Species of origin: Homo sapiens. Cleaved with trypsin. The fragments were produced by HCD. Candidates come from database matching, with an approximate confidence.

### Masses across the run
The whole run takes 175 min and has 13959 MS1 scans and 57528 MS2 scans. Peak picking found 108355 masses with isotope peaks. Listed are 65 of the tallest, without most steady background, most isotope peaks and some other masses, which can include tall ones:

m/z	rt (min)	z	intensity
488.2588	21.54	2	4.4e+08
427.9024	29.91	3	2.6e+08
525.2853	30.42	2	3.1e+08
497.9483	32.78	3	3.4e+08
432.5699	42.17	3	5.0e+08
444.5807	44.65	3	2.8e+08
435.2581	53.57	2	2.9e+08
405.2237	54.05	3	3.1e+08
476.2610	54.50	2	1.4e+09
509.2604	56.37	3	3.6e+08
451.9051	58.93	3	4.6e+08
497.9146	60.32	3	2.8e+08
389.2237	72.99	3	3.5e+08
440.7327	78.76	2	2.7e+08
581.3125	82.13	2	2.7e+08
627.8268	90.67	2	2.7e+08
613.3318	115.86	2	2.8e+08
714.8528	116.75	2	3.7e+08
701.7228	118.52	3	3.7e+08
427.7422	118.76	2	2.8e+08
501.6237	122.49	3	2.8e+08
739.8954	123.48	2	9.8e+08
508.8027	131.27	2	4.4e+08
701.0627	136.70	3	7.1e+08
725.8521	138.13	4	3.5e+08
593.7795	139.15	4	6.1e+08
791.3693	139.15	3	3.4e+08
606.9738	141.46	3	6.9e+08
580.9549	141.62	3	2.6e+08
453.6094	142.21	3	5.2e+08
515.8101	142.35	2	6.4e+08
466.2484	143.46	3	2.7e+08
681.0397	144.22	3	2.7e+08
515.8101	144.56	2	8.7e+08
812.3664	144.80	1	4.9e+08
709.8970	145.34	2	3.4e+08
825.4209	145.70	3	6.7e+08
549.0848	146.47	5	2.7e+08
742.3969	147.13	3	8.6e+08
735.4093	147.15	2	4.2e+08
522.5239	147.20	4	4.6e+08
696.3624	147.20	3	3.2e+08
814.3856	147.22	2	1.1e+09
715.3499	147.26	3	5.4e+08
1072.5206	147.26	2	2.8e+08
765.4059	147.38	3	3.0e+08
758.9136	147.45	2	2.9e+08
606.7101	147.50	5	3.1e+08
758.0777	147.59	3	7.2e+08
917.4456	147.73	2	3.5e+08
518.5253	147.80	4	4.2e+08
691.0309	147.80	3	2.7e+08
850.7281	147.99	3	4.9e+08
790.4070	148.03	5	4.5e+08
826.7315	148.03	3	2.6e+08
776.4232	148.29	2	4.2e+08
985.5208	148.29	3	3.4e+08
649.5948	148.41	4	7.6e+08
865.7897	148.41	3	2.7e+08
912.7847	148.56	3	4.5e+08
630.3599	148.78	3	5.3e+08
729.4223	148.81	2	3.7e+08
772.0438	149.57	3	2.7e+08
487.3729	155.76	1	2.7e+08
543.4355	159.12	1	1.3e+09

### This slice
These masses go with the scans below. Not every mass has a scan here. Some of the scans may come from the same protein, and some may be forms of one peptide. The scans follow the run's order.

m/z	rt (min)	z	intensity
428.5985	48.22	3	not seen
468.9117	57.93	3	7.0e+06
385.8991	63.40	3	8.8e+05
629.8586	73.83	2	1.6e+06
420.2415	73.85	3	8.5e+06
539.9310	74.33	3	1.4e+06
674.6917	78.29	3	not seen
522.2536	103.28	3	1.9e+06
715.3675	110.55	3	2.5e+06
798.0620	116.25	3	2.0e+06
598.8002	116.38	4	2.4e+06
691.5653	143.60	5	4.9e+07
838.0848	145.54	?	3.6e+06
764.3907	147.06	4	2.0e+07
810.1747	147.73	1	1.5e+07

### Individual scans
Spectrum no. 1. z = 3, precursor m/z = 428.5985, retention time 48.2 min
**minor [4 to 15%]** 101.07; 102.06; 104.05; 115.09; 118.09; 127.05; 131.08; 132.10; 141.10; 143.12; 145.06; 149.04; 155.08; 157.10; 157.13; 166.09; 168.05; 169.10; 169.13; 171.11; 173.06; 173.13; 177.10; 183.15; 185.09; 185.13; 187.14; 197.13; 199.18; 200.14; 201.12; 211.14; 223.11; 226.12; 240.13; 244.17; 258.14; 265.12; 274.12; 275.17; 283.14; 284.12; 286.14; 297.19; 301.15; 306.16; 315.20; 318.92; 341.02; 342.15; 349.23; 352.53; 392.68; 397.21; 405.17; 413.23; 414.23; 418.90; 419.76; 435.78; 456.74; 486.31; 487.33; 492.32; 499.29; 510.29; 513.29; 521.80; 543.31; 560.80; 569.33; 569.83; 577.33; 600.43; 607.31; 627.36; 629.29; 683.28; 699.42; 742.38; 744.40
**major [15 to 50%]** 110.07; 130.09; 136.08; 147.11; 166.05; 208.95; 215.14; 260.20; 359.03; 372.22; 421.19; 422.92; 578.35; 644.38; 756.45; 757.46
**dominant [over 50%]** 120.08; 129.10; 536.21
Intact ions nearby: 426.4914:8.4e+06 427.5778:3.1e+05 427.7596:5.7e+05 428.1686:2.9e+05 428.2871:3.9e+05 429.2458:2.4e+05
Candidate sequences:
1. KGDLLLNRVQK	near certain
From: 26S proteasome non-ATPase regulatory subunit 6 (PSMD6, Q15008)
Annotation:
- y1, 147.11
- y2, 275.17
- y5, 644.38
- y6, 757.46
- y7++, 435.78
- y8++, 492.32
- y10++, 578.35
- b3, 301.15
- b4, 414.23
- y1-H2O, 129.10
- y1-NH3, 130.09
- y2-NH3, 258.14
- y5-NH3, 627.36
- y10-NH3++, 569.83
- b2-NH3, 169.10
- b3-H2O, 283.14
- b3-NH3, 284.12
- b4-NH3, 397.21
- b5-NH3, 510.29
- prec-NH3+++, 422.92
- imm. Q, 101.07

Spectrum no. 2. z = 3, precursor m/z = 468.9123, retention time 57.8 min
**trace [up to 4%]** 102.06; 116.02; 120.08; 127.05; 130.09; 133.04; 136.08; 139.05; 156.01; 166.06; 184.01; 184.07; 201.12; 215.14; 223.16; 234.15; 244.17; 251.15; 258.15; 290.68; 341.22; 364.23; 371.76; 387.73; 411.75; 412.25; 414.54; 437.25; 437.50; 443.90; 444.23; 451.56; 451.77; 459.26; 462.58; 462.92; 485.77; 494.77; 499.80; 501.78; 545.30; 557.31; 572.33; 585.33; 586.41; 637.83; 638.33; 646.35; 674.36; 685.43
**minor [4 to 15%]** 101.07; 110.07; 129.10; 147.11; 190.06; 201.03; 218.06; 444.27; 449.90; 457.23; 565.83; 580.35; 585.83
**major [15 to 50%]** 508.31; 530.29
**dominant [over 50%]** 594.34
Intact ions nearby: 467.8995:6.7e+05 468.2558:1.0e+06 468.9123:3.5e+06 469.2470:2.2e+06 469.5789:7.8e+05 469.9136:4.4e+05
Candidate sequences:
1. GC[Carbamidomethyl]GDLC[Carbamidomethyl]RVLRAK	near certain
From: Ribonuclease inhibitor (RNH1, P13489)
Annotation:
- y1, 147.11
- y5, 586.41
- y6++, 371.76
- y7++, 451.77
- y8++, 508.31
- y9++, 565.83
- y10++, 594.34
- y11+++, 449.90
- b2, 218.06
- y1-H2O, 129.10
- y1-NH3, 130.09
- y2-NH3, 201.12
- y8-NH3++, 499.80
- y9-NH3++, 557.31
- y10-H2O++, 585.33
- y10-NH3++, 585.83
- a2, 190.06
- imm. C(cam), 133.04

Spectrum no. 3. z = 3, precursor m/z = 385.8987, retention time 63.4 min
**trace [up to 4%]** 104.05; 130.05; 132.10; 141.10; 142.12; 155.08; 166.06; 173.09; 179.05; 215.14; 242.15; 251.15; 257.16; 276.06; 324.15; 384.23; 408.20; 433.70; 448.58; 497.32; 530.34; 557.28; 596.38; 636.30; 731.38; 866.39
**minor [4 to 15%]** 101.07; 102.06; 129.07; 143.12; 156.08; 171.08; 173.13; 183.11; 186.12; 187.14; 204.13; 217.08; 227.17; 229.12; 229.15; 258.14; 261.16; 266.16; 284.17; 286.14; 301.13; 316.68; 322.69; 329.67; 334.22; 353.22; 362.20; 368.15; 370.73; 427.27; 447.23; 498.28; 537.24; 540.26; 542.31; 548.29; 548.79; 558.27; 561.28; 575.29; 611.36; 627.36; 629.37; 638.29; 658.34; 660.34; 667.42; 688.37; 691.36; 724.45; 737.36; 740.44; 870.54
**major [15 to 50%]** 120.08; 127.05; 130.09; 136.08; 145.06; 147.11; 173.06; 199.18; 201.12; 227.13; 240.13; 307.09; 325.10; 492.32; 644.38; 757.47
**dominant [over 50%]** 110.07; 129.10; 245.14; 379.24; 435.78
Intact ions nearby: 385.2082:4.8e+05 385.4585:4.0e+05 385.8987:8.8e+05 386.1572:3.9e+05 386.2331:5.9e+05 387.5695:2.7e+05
Relative to scan 1, the neutral mass is about 128.10 Da lighter. The peaks in common include that scan's y1, y5, y6, y7++ and y8++. Moved by the same mass: that scan's b3 to 173.06 (b2 here), b4 to 286.14 (b3 here).
Candidate sequences:
1. GDLLLNRVQK	near certain
From: 26S proteasome non-ATPase regulatory subunit 6 (PSMD6, Q15008)
Annotation:
- y1, 147.11
- y4, 530.34
- y5, 644.38
- y5++, 322.69
- y6, 757.47
- y6++, 379.24
- y7++, 435.78
- y8++, 492.32
- b2, 173.06
- b3, 286.14
- y1-H2O, 129.10
- y1-NH3, 130.09
- y4-NH3++, 257.16
- y5-NH3, 627.36
- y6-NH3, 740.44
- y6-NH3++, 370.73
- a2, 145.06
- a3, 258.14
- internal LNR, 384.23
- internal LLNR, 497.32
- internal NRVQ, 498.28
- imm. Q, 101.07

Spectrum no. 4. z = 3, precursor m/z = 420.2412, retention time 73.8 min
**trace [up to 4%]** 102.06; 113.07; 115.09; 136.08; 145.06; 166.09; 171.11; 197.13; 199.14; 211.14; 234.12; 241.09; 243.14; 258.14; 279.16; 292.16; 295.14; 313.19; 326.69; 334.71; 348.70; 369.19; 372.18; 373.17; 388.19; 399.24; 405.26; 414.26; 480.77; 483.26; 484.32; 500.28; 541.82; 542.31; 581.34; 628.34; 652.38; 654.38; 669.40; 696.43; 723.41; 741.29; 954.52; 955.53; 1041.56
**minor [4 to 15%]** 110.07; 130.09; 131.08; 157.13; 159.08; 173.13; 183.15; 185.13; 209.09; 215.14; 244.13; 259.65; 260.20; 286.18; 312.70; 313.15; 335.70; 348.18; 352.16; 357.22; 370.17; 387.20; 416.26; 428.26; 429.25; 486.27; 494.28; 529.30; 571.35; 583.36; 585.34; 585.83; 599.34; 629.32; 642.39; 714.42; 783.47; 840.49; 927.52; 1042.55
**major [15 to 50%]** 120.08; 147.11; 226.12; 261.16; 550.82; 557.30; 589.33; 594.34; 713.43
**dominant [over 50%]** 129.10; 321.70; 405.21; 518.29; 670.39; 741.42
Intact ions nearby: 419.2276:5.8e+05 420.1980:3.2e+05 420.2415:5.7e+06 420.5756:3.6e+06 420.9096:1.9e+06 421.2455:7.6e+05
Candidate sequences:
1. ASLRELALGSNK	near certain
From: Ribonuclease inhibitor (RNH1, P13489)
Annotation:
- y1, 147.11
- y2, 261.16
- y2++, 131.08
- y3, 348.18
- y4, 405.21
- y5, 518.29
- y5++, 259.65
- y6, 589.33
- y9++, 494.28
- y10++, 550.82
- y11++, 594.34
- b2, 159.08
- b4, 428.26
- b5, 557.30
- b5++, 279.16
- b6, 670.39
- b6++, 335.70
- b7, 741.42
- y1-H2O, 129.10
- y1-NH3, 130.09
- y2-H2O, 243.14
- y2-NH3, 244.13
- y3-NH3++, 166.09
- y4-H2O, 387.20
- y4-NH3, 388.19
- y5-H2O, 500.28
- y10-H2O++, 541.82
- y10-NH3++, 542.31
- y11-H2O++, 585.34
- y11-NH3++, 585.83
- b6-H2O, 652.38
- b6-H2O++, 326.69
- b7-H2O, 723.41
- a6, 642.39
- a7, 713.43
- internal GS, 145.06
- internal LA-CO, 157.13
- internal LG, 171.11
- internal LA, 185.13
- internal LGS, 258.14
- internal LGSN, 372.18
- internal LRE, 399.24
- internal SLRE, 486.27
- imm. E, 102.06

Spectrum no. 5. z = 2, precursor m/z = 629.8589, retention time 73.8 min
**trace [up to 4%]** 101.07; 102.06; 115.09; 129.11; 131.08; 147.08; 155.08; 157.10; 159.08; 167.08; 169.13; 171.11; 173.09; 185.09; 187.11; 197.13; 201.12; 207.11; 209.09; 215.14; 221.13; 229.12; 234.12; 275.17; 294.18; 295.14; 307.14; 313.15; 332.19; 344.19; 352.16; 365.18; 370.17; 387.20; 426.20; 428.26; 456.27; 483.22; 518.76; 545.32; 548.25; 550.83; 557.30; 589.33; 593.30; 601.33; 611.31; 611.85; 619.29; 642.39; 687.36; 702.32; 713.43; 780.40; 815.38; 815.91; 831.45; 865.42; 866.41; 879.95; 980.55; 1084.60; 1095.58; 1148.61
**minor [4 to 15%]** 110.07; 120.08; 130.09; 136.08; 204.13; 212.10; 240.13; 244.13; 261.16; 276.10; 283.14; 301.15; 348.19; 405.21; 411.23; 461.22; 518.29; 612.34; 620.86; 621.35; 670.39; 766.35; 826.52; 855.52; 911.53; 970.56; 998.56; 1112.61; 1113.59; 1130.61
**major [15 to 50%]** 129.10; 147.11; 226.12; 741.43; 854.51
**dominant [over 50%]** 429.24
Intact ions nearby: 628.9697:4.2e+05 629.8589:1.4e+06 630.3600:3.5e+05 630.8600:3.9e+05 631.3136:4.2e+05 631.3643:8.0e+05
The same neutral mass as scan 4, at another charge and at about the same time. Recurring here: scan 4's b7, y1, y2, y3, y4, y5, y6 and y10++.
Candidate sequences:
1. ASLRELALGSNK	near certain
From: Ribonuclease inhibitor (RNH1, P13489)
Annotation:
- y1, 147.11
- y2, 261.16
- y3, 348.19
- y4, 405.21
- y5, 518.29
- y6, 589.33
- y8, 831.45
- y10++, 550.83
- b2, 159.08
- b4, 428.26
- b5, 557.30
- b6, 670.39
- b7, 741.43
- b8, 854.51
- b9, 911.53
- b9++, 456.27
- b10, 998.56
- b11, 1112.61
- y1-H2O, 129.10
- y1-NH3, 130.09
- y2-NH3, 244.13
- y4-H2O, 387.20
- b4-NH3, 411.23
- b10-H2O, 980.55
- b11-NH3, 1095.58
- a2, 131.08
- a7, 713.43
- a8, 826.52
- prec-H2O++, 620.86
- prec-NH3++, 621.35
- imm. E, 102.06
- imm. R, 129.11

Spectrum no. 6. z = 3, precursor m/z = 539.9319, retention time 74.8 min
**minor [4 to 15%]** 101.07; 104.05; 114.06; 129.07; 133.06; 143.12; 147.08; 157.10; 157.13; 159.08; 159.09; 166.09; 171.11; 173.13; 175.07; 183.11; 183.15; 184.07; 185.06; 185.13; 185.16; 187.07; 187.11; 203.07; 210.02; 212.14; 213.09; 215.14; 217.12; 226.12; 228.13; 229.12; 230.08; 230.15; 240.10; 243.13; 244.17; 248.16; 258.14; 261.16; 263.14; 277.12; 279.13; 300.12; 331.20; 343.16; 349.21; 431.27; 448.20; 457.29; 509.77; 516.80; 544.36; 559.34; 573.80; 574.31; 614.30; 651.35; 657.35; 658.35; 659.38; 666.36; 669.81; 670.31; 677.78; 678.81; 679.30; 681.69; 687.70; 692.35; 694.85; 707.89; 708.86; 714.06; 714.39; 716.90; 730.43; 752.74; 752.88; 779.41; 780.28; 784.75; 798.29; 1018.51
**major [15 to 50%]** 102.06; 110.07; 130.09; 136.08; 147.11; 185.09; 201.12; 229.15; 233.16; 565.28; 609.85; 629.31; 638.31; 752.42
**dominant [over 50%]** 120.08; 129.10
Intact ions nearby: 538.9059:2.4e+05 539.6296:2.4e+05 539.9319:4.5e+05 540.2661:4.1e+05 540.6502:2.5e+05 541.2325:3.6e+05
Candidate sequences: none found

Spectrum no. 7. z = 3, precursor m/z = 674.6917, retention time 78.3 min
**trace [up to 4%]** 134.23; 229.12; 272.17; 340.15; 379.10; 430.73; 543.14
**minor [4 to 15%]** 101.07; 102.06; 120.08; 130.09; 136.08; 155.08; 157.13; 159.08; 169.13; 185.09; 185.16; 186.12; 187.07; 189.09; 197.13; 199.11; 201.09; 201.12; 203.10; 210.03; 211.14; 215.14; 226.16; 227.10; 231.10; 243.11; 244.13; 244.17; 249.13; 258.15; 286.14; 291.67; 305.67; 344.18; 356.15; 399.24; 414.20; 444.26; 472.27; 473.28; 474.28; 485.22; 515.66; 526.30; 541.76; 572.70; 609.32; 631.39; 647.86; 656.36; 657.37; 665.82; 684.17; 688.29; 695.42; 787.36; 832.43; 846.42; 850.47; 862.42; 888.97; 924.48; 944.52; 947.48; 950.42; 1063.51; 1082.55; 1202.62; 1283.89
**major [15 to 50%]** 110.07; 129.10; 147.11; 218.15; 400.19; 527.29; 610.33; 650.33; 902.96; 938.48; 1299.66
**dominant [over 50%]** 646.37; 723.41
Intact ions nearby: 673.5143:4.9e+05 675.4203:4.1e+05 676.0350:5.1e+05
Candidate sequences:
1. RENPLLPEEEEQRAIAK	near certain
From: Eukaryotic translation initiation factor 4 gamma 2 (EIF4G2, P78344)
Annotation:
- y1, 147.11
- y2, 218.15
- y8, 944.52
- y10, 1202.62
- y11, 1299.66
- y11++, 650.33
- b3, 400.19
- b4++, 249.13
- b5, 610.33
- b5++, 305.67
- b6, 723.41
- b14++, 846.42
- b15++, 902.96
- b16++, 938.48
- y1-H2O, 129.10
- y1-NH3, 130.09
- y2-NH3, 201.12
- y7-H2O++, 399.24
- y16-H2O++, 924.48
- a6, 695.42
- internal PEE, 356.15
- imm. Q, 101.07
- imm. E, 102.06

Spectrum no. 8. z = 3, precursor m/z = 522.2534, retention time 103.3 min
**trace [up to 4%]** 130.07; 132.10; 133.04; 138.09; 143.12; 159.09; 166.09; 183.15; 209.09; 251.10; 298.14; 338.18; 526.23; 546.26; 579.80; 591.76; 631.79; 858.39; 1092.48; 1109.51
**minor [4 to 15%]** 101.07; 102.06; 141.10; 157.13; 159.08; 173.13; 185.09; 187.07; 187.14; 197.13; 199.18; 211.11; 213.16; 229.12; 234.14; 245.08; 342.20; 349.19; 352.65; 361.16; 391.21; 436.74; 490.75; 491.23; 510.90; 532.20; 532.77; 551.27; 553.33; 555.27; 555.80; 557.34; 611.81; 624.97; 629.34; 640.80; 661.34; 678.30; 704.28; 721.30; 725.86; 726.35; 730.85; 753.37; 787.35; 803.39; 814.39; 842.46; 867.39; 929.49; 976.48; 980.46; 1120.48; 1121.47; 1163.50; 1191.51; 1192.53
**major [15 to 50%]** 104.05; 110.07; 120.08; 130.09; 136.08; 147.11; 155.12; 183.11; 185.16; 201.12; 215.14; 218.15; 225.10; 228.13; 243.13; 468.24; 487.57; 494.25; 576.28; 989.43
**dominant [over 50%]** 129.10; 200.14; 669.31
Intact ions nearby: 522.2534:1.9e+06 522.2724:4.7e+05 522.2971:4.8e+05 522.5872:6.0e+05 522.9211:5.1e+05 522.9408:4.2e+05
Candidate sequences:
1. NLGESEIRDAMMAK	near certain
From: 26S proteasome non-ATPase regulatory subunit 6 (PSMD6, Q15008)
Annotation:
- y1, 147.11
- y2, 218.15
- y3, 349.19
- y5, 551.27
- y8++, 468.24
- y9++, 532.77
- y10++, 576.28
- y11++, 640.80
- y12++, 669.31
- y13++, 725.86
- b2, 228.13
- y1-H2O, 129.10
- y1-NH3, 130.09
- y2-NH3, 201.12
- y11-H2O++, 631.79
- b2-NH3, 211.11
- a2, 200.14
- imm. E, 102.06
- imm. M, 104.05

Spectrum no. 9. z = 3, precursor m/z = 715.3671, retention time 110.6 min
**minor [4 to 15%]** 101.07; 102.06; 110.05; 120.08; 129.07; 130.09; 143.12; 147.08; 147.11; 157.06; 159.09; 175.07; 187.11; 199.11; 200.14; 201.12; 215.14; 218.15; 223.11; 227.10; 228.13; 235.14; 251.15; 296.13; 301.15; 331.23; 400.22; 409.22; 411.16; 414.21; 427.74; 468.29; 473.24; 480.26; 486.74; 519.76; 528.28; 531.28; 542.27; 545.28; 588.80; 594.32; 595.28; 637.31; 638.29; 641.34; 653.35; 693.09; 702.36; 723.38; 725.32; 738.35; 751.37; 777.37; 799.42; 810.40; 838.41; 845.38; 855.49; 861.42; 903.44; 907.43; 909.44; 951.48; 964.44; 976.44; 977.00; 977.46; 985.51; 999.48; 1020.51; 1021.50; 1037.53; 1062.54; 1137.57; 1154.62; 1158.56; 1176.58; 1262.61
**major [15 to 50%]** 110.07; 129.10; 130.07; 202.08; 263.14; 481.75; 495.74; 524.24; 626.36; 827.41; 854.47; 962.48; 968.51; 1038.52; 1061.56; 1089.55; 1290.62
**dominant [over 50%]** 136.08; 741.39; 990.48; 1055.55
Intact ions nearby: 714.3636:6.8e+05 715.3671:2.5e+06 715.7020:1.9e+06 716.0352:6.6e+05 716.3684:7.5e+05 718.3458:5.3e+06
Candidate sequences: no peptide assigned

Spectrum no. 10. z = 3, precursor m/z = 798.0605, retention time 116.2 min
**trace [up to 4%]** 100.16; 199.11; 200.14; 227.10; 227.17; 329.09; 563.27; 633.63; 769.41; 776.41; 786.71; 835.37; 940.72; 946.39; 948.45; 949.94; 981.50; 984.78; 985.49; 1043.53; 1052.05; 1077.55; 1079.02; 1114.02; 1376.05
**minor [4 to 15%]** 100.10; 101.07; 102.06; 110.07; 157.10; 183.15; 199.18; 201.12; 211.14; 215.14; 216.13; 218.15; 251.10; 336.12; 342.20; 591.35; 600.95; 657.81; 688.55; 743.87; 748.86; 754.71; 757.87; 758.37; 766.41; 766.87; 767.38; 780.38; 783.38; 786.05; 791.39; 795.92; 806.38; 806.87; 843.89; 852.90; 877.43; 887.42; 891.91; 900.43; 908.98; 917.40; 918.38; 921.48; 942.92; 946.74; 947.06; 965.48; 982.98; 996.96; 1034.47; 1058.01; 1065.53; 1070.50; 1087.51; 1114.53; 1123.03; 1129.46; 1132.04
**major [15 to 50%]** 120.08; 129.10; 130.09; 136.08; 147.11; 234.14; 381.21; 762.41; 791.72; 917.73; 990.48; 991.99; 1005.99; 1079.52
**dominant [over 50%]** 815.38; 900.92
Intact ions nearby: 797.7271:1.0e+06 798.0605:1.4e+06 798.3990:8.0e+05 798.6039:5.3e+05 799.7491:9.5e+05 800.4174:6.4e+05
Candidate sequences:
1. EC[Carbamidomethyl]GVENIRRAESLN[Deamidated]GNPLFSK picked at isotope +1	likely
From: Ferrochelatase, mitochondrial (FECH, P22830), if the peptide is right
Annotation:
- y1, 147.11
- y2, 234.14
- y3, 381.21
- y5, 591.35
- y7, 762.41
- y8, 877.43
- y10, 1077.55
- y16++, 908.98
- y20+++, 754.71
- b9, 1114.53
- b11++, 657.81
- b13++, 757.87
- b14++, 815.38
- b15++, 843.89
- b16++, 900.92
- b18++, 1005.99
- b19++, 1079.52
- b20++, 1123.03
- y1-H2O, 129.10
- y1-NH3, 130.09
- y2-H2O, 216.13
- b3-H2O, 329.09
- b13-H2O++, 748.86
- b14-H2O++, 806.38
- b14-NH3++, 806.87
- b15-NH3++, 835.37
- b16-H2O++, 891.91
- b18-H2O++, 996.96
- b20-H2O++, 1114.02
- a1, 102.06
- prec-H2O+++, 791.72
- internal GV, 157.10
- internal PL-CO, 183.15
- internal SL, 201.12
- internal PL, 211.14
- imm. F, 120.08
- b13++ 13C, 758.37

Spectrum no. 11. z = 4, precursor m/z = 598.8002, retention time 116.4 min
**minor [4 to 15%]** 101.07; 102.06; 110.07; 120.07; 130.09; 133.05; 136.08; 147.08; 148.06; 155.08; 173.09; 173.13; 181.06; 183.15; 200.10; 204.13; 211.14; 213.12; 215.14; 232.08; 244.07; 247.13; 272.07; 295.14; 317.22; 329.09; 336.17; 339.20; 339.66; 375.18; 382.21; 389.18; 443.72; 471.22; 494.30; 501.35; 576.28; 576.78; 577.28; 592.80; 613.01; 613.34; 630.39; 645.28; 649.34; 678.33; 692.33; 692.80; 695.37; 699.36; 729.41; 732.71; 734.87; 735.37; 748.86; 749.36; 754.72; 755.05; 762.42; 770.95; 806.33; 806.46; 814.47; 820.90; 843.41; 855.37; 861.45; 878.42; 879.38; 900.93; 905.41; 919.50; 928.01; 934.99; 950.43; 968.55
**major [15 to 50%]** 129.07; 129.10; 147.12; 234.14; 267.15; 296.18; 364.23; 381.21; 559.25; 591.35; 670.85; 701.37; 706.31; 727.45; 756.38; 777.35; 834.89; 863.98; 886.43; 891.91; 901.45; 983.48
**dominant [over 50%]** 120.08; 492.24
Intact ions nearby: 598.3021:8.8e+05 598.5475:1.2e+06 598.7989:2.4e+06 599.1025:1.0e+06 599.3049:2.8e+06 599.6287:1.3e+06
Candidate sequences:
1. EC[Carbamidomethyl]GVENIRRAESLN[Deamidated]GNPLFSK picked at isotope +1	toss-up
2. EC[Carbamidomethyl]GVENIRRAESLNGNPLFSK picked at isotope +2	long shot
3. EC[Carbamidomethyl]GVENIRRAESLNGN[Deamidated]PLFSK picked at isotope +1	long shot
4. EC[Carbamidomethyl]GVEN[Deamidated]IRRAESLNGNPLFSK picked at isotope +1	long shot
The 1 Da shift has two readings: isotope or deamidation.
From: Ferrochelatase, mitochondrial (FECH, P22830)
Annotation for the first candidate:
- y1, 147.12
- y2, 234.14
- y3, 381.21
- y4, 494.30
- y5, 591.35
- y5++, 296.18
- y7, 762.42
- y17+++, 649.34
- y19+++, 701.37
- y20+++, 754.72
- y1-NH3, 130.09
- b2-H2O, 272.07
- b3-H2O, 329.09
- b12-H2O++, 692.33
- b13-NH3++, 749.36
- b15-H2O++, 834.89
- b16-H2O++, 891.91
- internal GNPL, 382.21
- imm. F, 120.08
- y20+++ 13C, 755.05

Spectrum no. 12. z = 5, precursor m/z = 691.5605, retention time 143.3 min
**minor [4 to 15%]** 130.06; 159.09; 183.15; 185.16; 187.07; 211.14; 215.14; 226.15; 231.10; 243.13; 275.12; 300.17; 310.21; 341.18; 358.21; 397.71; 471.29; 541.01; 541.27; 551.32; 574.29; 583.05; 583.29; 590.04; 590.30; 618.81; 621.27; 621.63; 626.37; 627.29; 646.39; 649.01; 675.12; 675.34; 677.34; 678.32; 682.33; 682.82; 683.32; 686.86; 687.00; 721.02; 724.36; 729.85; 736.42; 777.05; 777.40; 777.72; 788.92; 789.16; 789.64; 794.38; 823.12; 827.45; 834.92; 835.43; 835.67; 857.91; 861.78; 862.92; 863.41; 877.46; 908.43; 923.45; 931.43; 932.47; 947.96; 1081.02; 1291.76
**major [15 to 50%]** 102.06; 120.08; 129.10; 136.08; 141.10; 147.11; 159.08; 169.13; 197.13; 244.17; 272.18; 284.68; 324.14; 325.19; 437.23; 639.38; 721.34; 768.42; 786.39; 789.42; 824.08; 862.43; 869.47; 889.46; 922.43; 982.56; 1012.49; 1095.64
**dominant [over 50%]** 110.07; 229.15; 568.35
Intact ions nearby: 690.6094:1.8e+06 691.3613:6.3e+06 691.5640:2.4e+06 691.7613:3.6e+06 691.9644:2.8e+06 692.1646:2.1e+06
Candidate sequences:
1. IWHHTFYN[Deamidated]ELRVAPEEHPTLLTEAPLNPK	likely
From: Actin, alpha cardiac muscle 1 (ACTC1, P68032) (or a close relative), if the peptide is right
Annotation:
- y1, 147.11
- y2, 244.17
- y3, 358.21
- y4, 471.29
- y5, 568.35
- y5++, 284.68
- y6, 639.38
- y7, 768.42
- y8, 869.47
- y9, 982.56
- y10, 1095.64
- b2, 300.17
- b3, 437.23
- b4, 574.29
- b5, 675.34
- b13++, 834.92
- b15++, 947.96
- b16++, 1012.49
- b17++, 1081.02
- b17+++, 721.02
- b21+++, 862.43
- y1-H2O, 129.10
- y2-H2O, 226.15
- y3-NH3, 341.18
- y5-NH3, 551.32
- a2, 272.18
- internal PL-CO, 183.15
- internal TL-H2O, 197.13
- internal PL, 211.14
- internal TL, 215.14
- internal TE, 231.10
- internal EL, 243.13
- internal HH, 275.12
- internal WH, 324.14
- internal PLN, 325.19
- imm. E, 102.06
- imm. H, 110.07
- imm. F, 120.08
- imm. Y, 136.08
- imm. W, 159.09
- b17+++ 13C, 721.34

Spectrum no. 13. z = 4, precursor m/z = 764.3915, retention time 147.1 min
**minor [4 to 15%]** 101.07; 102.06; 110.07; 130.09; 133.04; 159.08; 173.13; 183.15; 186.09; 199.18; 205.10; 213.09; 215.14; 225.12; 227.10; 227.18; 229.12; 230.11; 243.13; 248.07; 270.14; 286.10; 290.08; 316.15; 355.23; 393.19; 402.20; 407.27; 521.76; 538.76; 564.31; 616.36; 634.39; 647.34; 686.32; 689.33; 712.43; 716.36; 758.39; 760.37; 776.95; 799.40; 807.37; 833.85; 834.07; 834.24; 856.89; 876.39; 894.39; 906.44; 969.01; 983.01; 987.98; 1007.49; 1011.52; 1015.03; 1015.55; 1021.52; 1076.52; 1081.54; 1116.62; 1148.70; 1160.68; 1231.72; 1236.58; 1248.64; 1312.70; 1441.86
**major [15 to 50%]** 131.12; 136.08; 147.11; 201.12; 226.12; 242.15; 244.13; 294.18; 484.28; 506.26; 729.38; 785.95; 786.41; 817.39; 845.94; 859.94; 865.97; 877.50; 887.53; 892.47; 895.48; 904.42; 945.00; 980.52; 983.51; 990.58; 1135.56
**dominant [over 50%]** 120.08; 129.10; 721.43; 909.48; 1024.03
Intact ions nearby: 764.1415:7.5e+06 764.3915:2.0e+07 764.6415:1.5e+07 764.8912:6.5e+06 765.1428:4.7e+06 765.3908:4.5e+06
Candidate sequences:
1. LQLEYC[Carbamidomethyl]SLSAASC[Carbamidomethyl]EPLASVLRAKPDFK picked at isotope +1	near certain
From: Ribonuclease inhibitor (RNH1, P13489)
Annotation:
- y1, 147.11
- y2, 294.18
- y4, 506.26
- y10, 1160.68
- y11, 1231.72
- y11++, 616.36
- y13, 1441.86
- y13++, 721.43
- y14++, 785.95
- y15++, 865.97
- y16++, 909.48
- y17++, 945.00
- y18++, 980.52
- y19++, 1024.03
- b2, 242.15
- b3, 355.23
- b4, 484.28
- b5, 647.34
- b6, 807.37
- b7, 894.39
- b8, 1007.49
- y1-H2O, 129.10
- y1-NH3, 130.09
- y13-H2O++, 712.43
- y14-H2O++, 776.95
- y19-H2O++, 1015.03
- b2-NH3, 225.12
- b7-H2O, 876.39
- b9-H2O, 1076.52
- internal SA, 159.08
- internal SL-CO, 173.13
- internal SL, 201.12
- internal PD, 213.09
- internal LE-CO, 215.14
- internal EP, 227.10
- internal SAA, 230.11
- internal LE, 243.13
- internal C[Carbamidomethyl]S, 248.07
- internal C[Carbamidomethyl]E, 290.08
- imm. Q, 101.07
- imm. E, 102.06
- imm. F, 120.08
- imm. C(cam), 133.04
- imm. Y, 136.08

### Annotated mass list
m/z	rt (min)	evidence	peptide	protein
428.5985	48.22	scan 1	KGDLLLNRVQK	PSMD6
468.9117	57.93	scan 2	GC[Carbamidomethyl]GDLC[Carbamidomethyl]RVLRAK	RNH1
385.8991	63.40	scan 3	GDLLLNRVQK	PSMD6
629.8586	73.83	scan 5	ASLRELALGSNK	RNH1
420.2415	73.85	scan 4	ASLRELALGSNK	RNH1
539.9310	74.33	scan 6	unassigned	-
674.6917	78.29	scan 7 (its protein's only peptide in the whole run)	RENPLLPEEEEQRAIAK	EIF4G2 (rests on one peptide)
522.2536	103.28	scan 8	NLGESEIRDAMMAK	PSMD6
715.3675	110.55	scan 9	unassigned	-
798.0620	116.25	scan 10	EC[Carbamidomethyl]GVENIRRAESLN[Deamidated]GNPLFSK picked at isotope +1 (uncertain)	FECH, if the peptide is right
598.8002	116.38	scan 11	EC[Carbamidomethyl]GVENIRRAESLN[Deamidated]GNPLFSK picked at isotope +1 (uncertain)	FECH
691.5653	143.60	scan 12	IWHHTFYN[Deamidated]ELRVAPEEHPTLLTEAPLNPK (uncertain)	ACTC1 (or a close relative), if the peptide is right
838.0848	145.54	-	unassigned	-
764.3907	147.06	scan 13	LQLEYC[Carbamidomethyl]SLSAASC[Carbamidomethyl]EPLASVLRAKPDFK picked at isotope +1	RNH1
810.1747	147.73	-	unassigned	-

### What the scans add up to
- Scans 1, 3 and 8: 3 peptides of 26S proteasome non-ATPase regulatory subunit 6 (PSMD6, Q15008). These scans cover residues 94-107 and 372-382 of its 389 residues.
- Scans 2, 4, 5 and 13: 3 peptides of Ribonuclease inhibitor (RNH1, P13489). These scans cover residues 147-173, 227-238 and 272-283 of its 461 residues.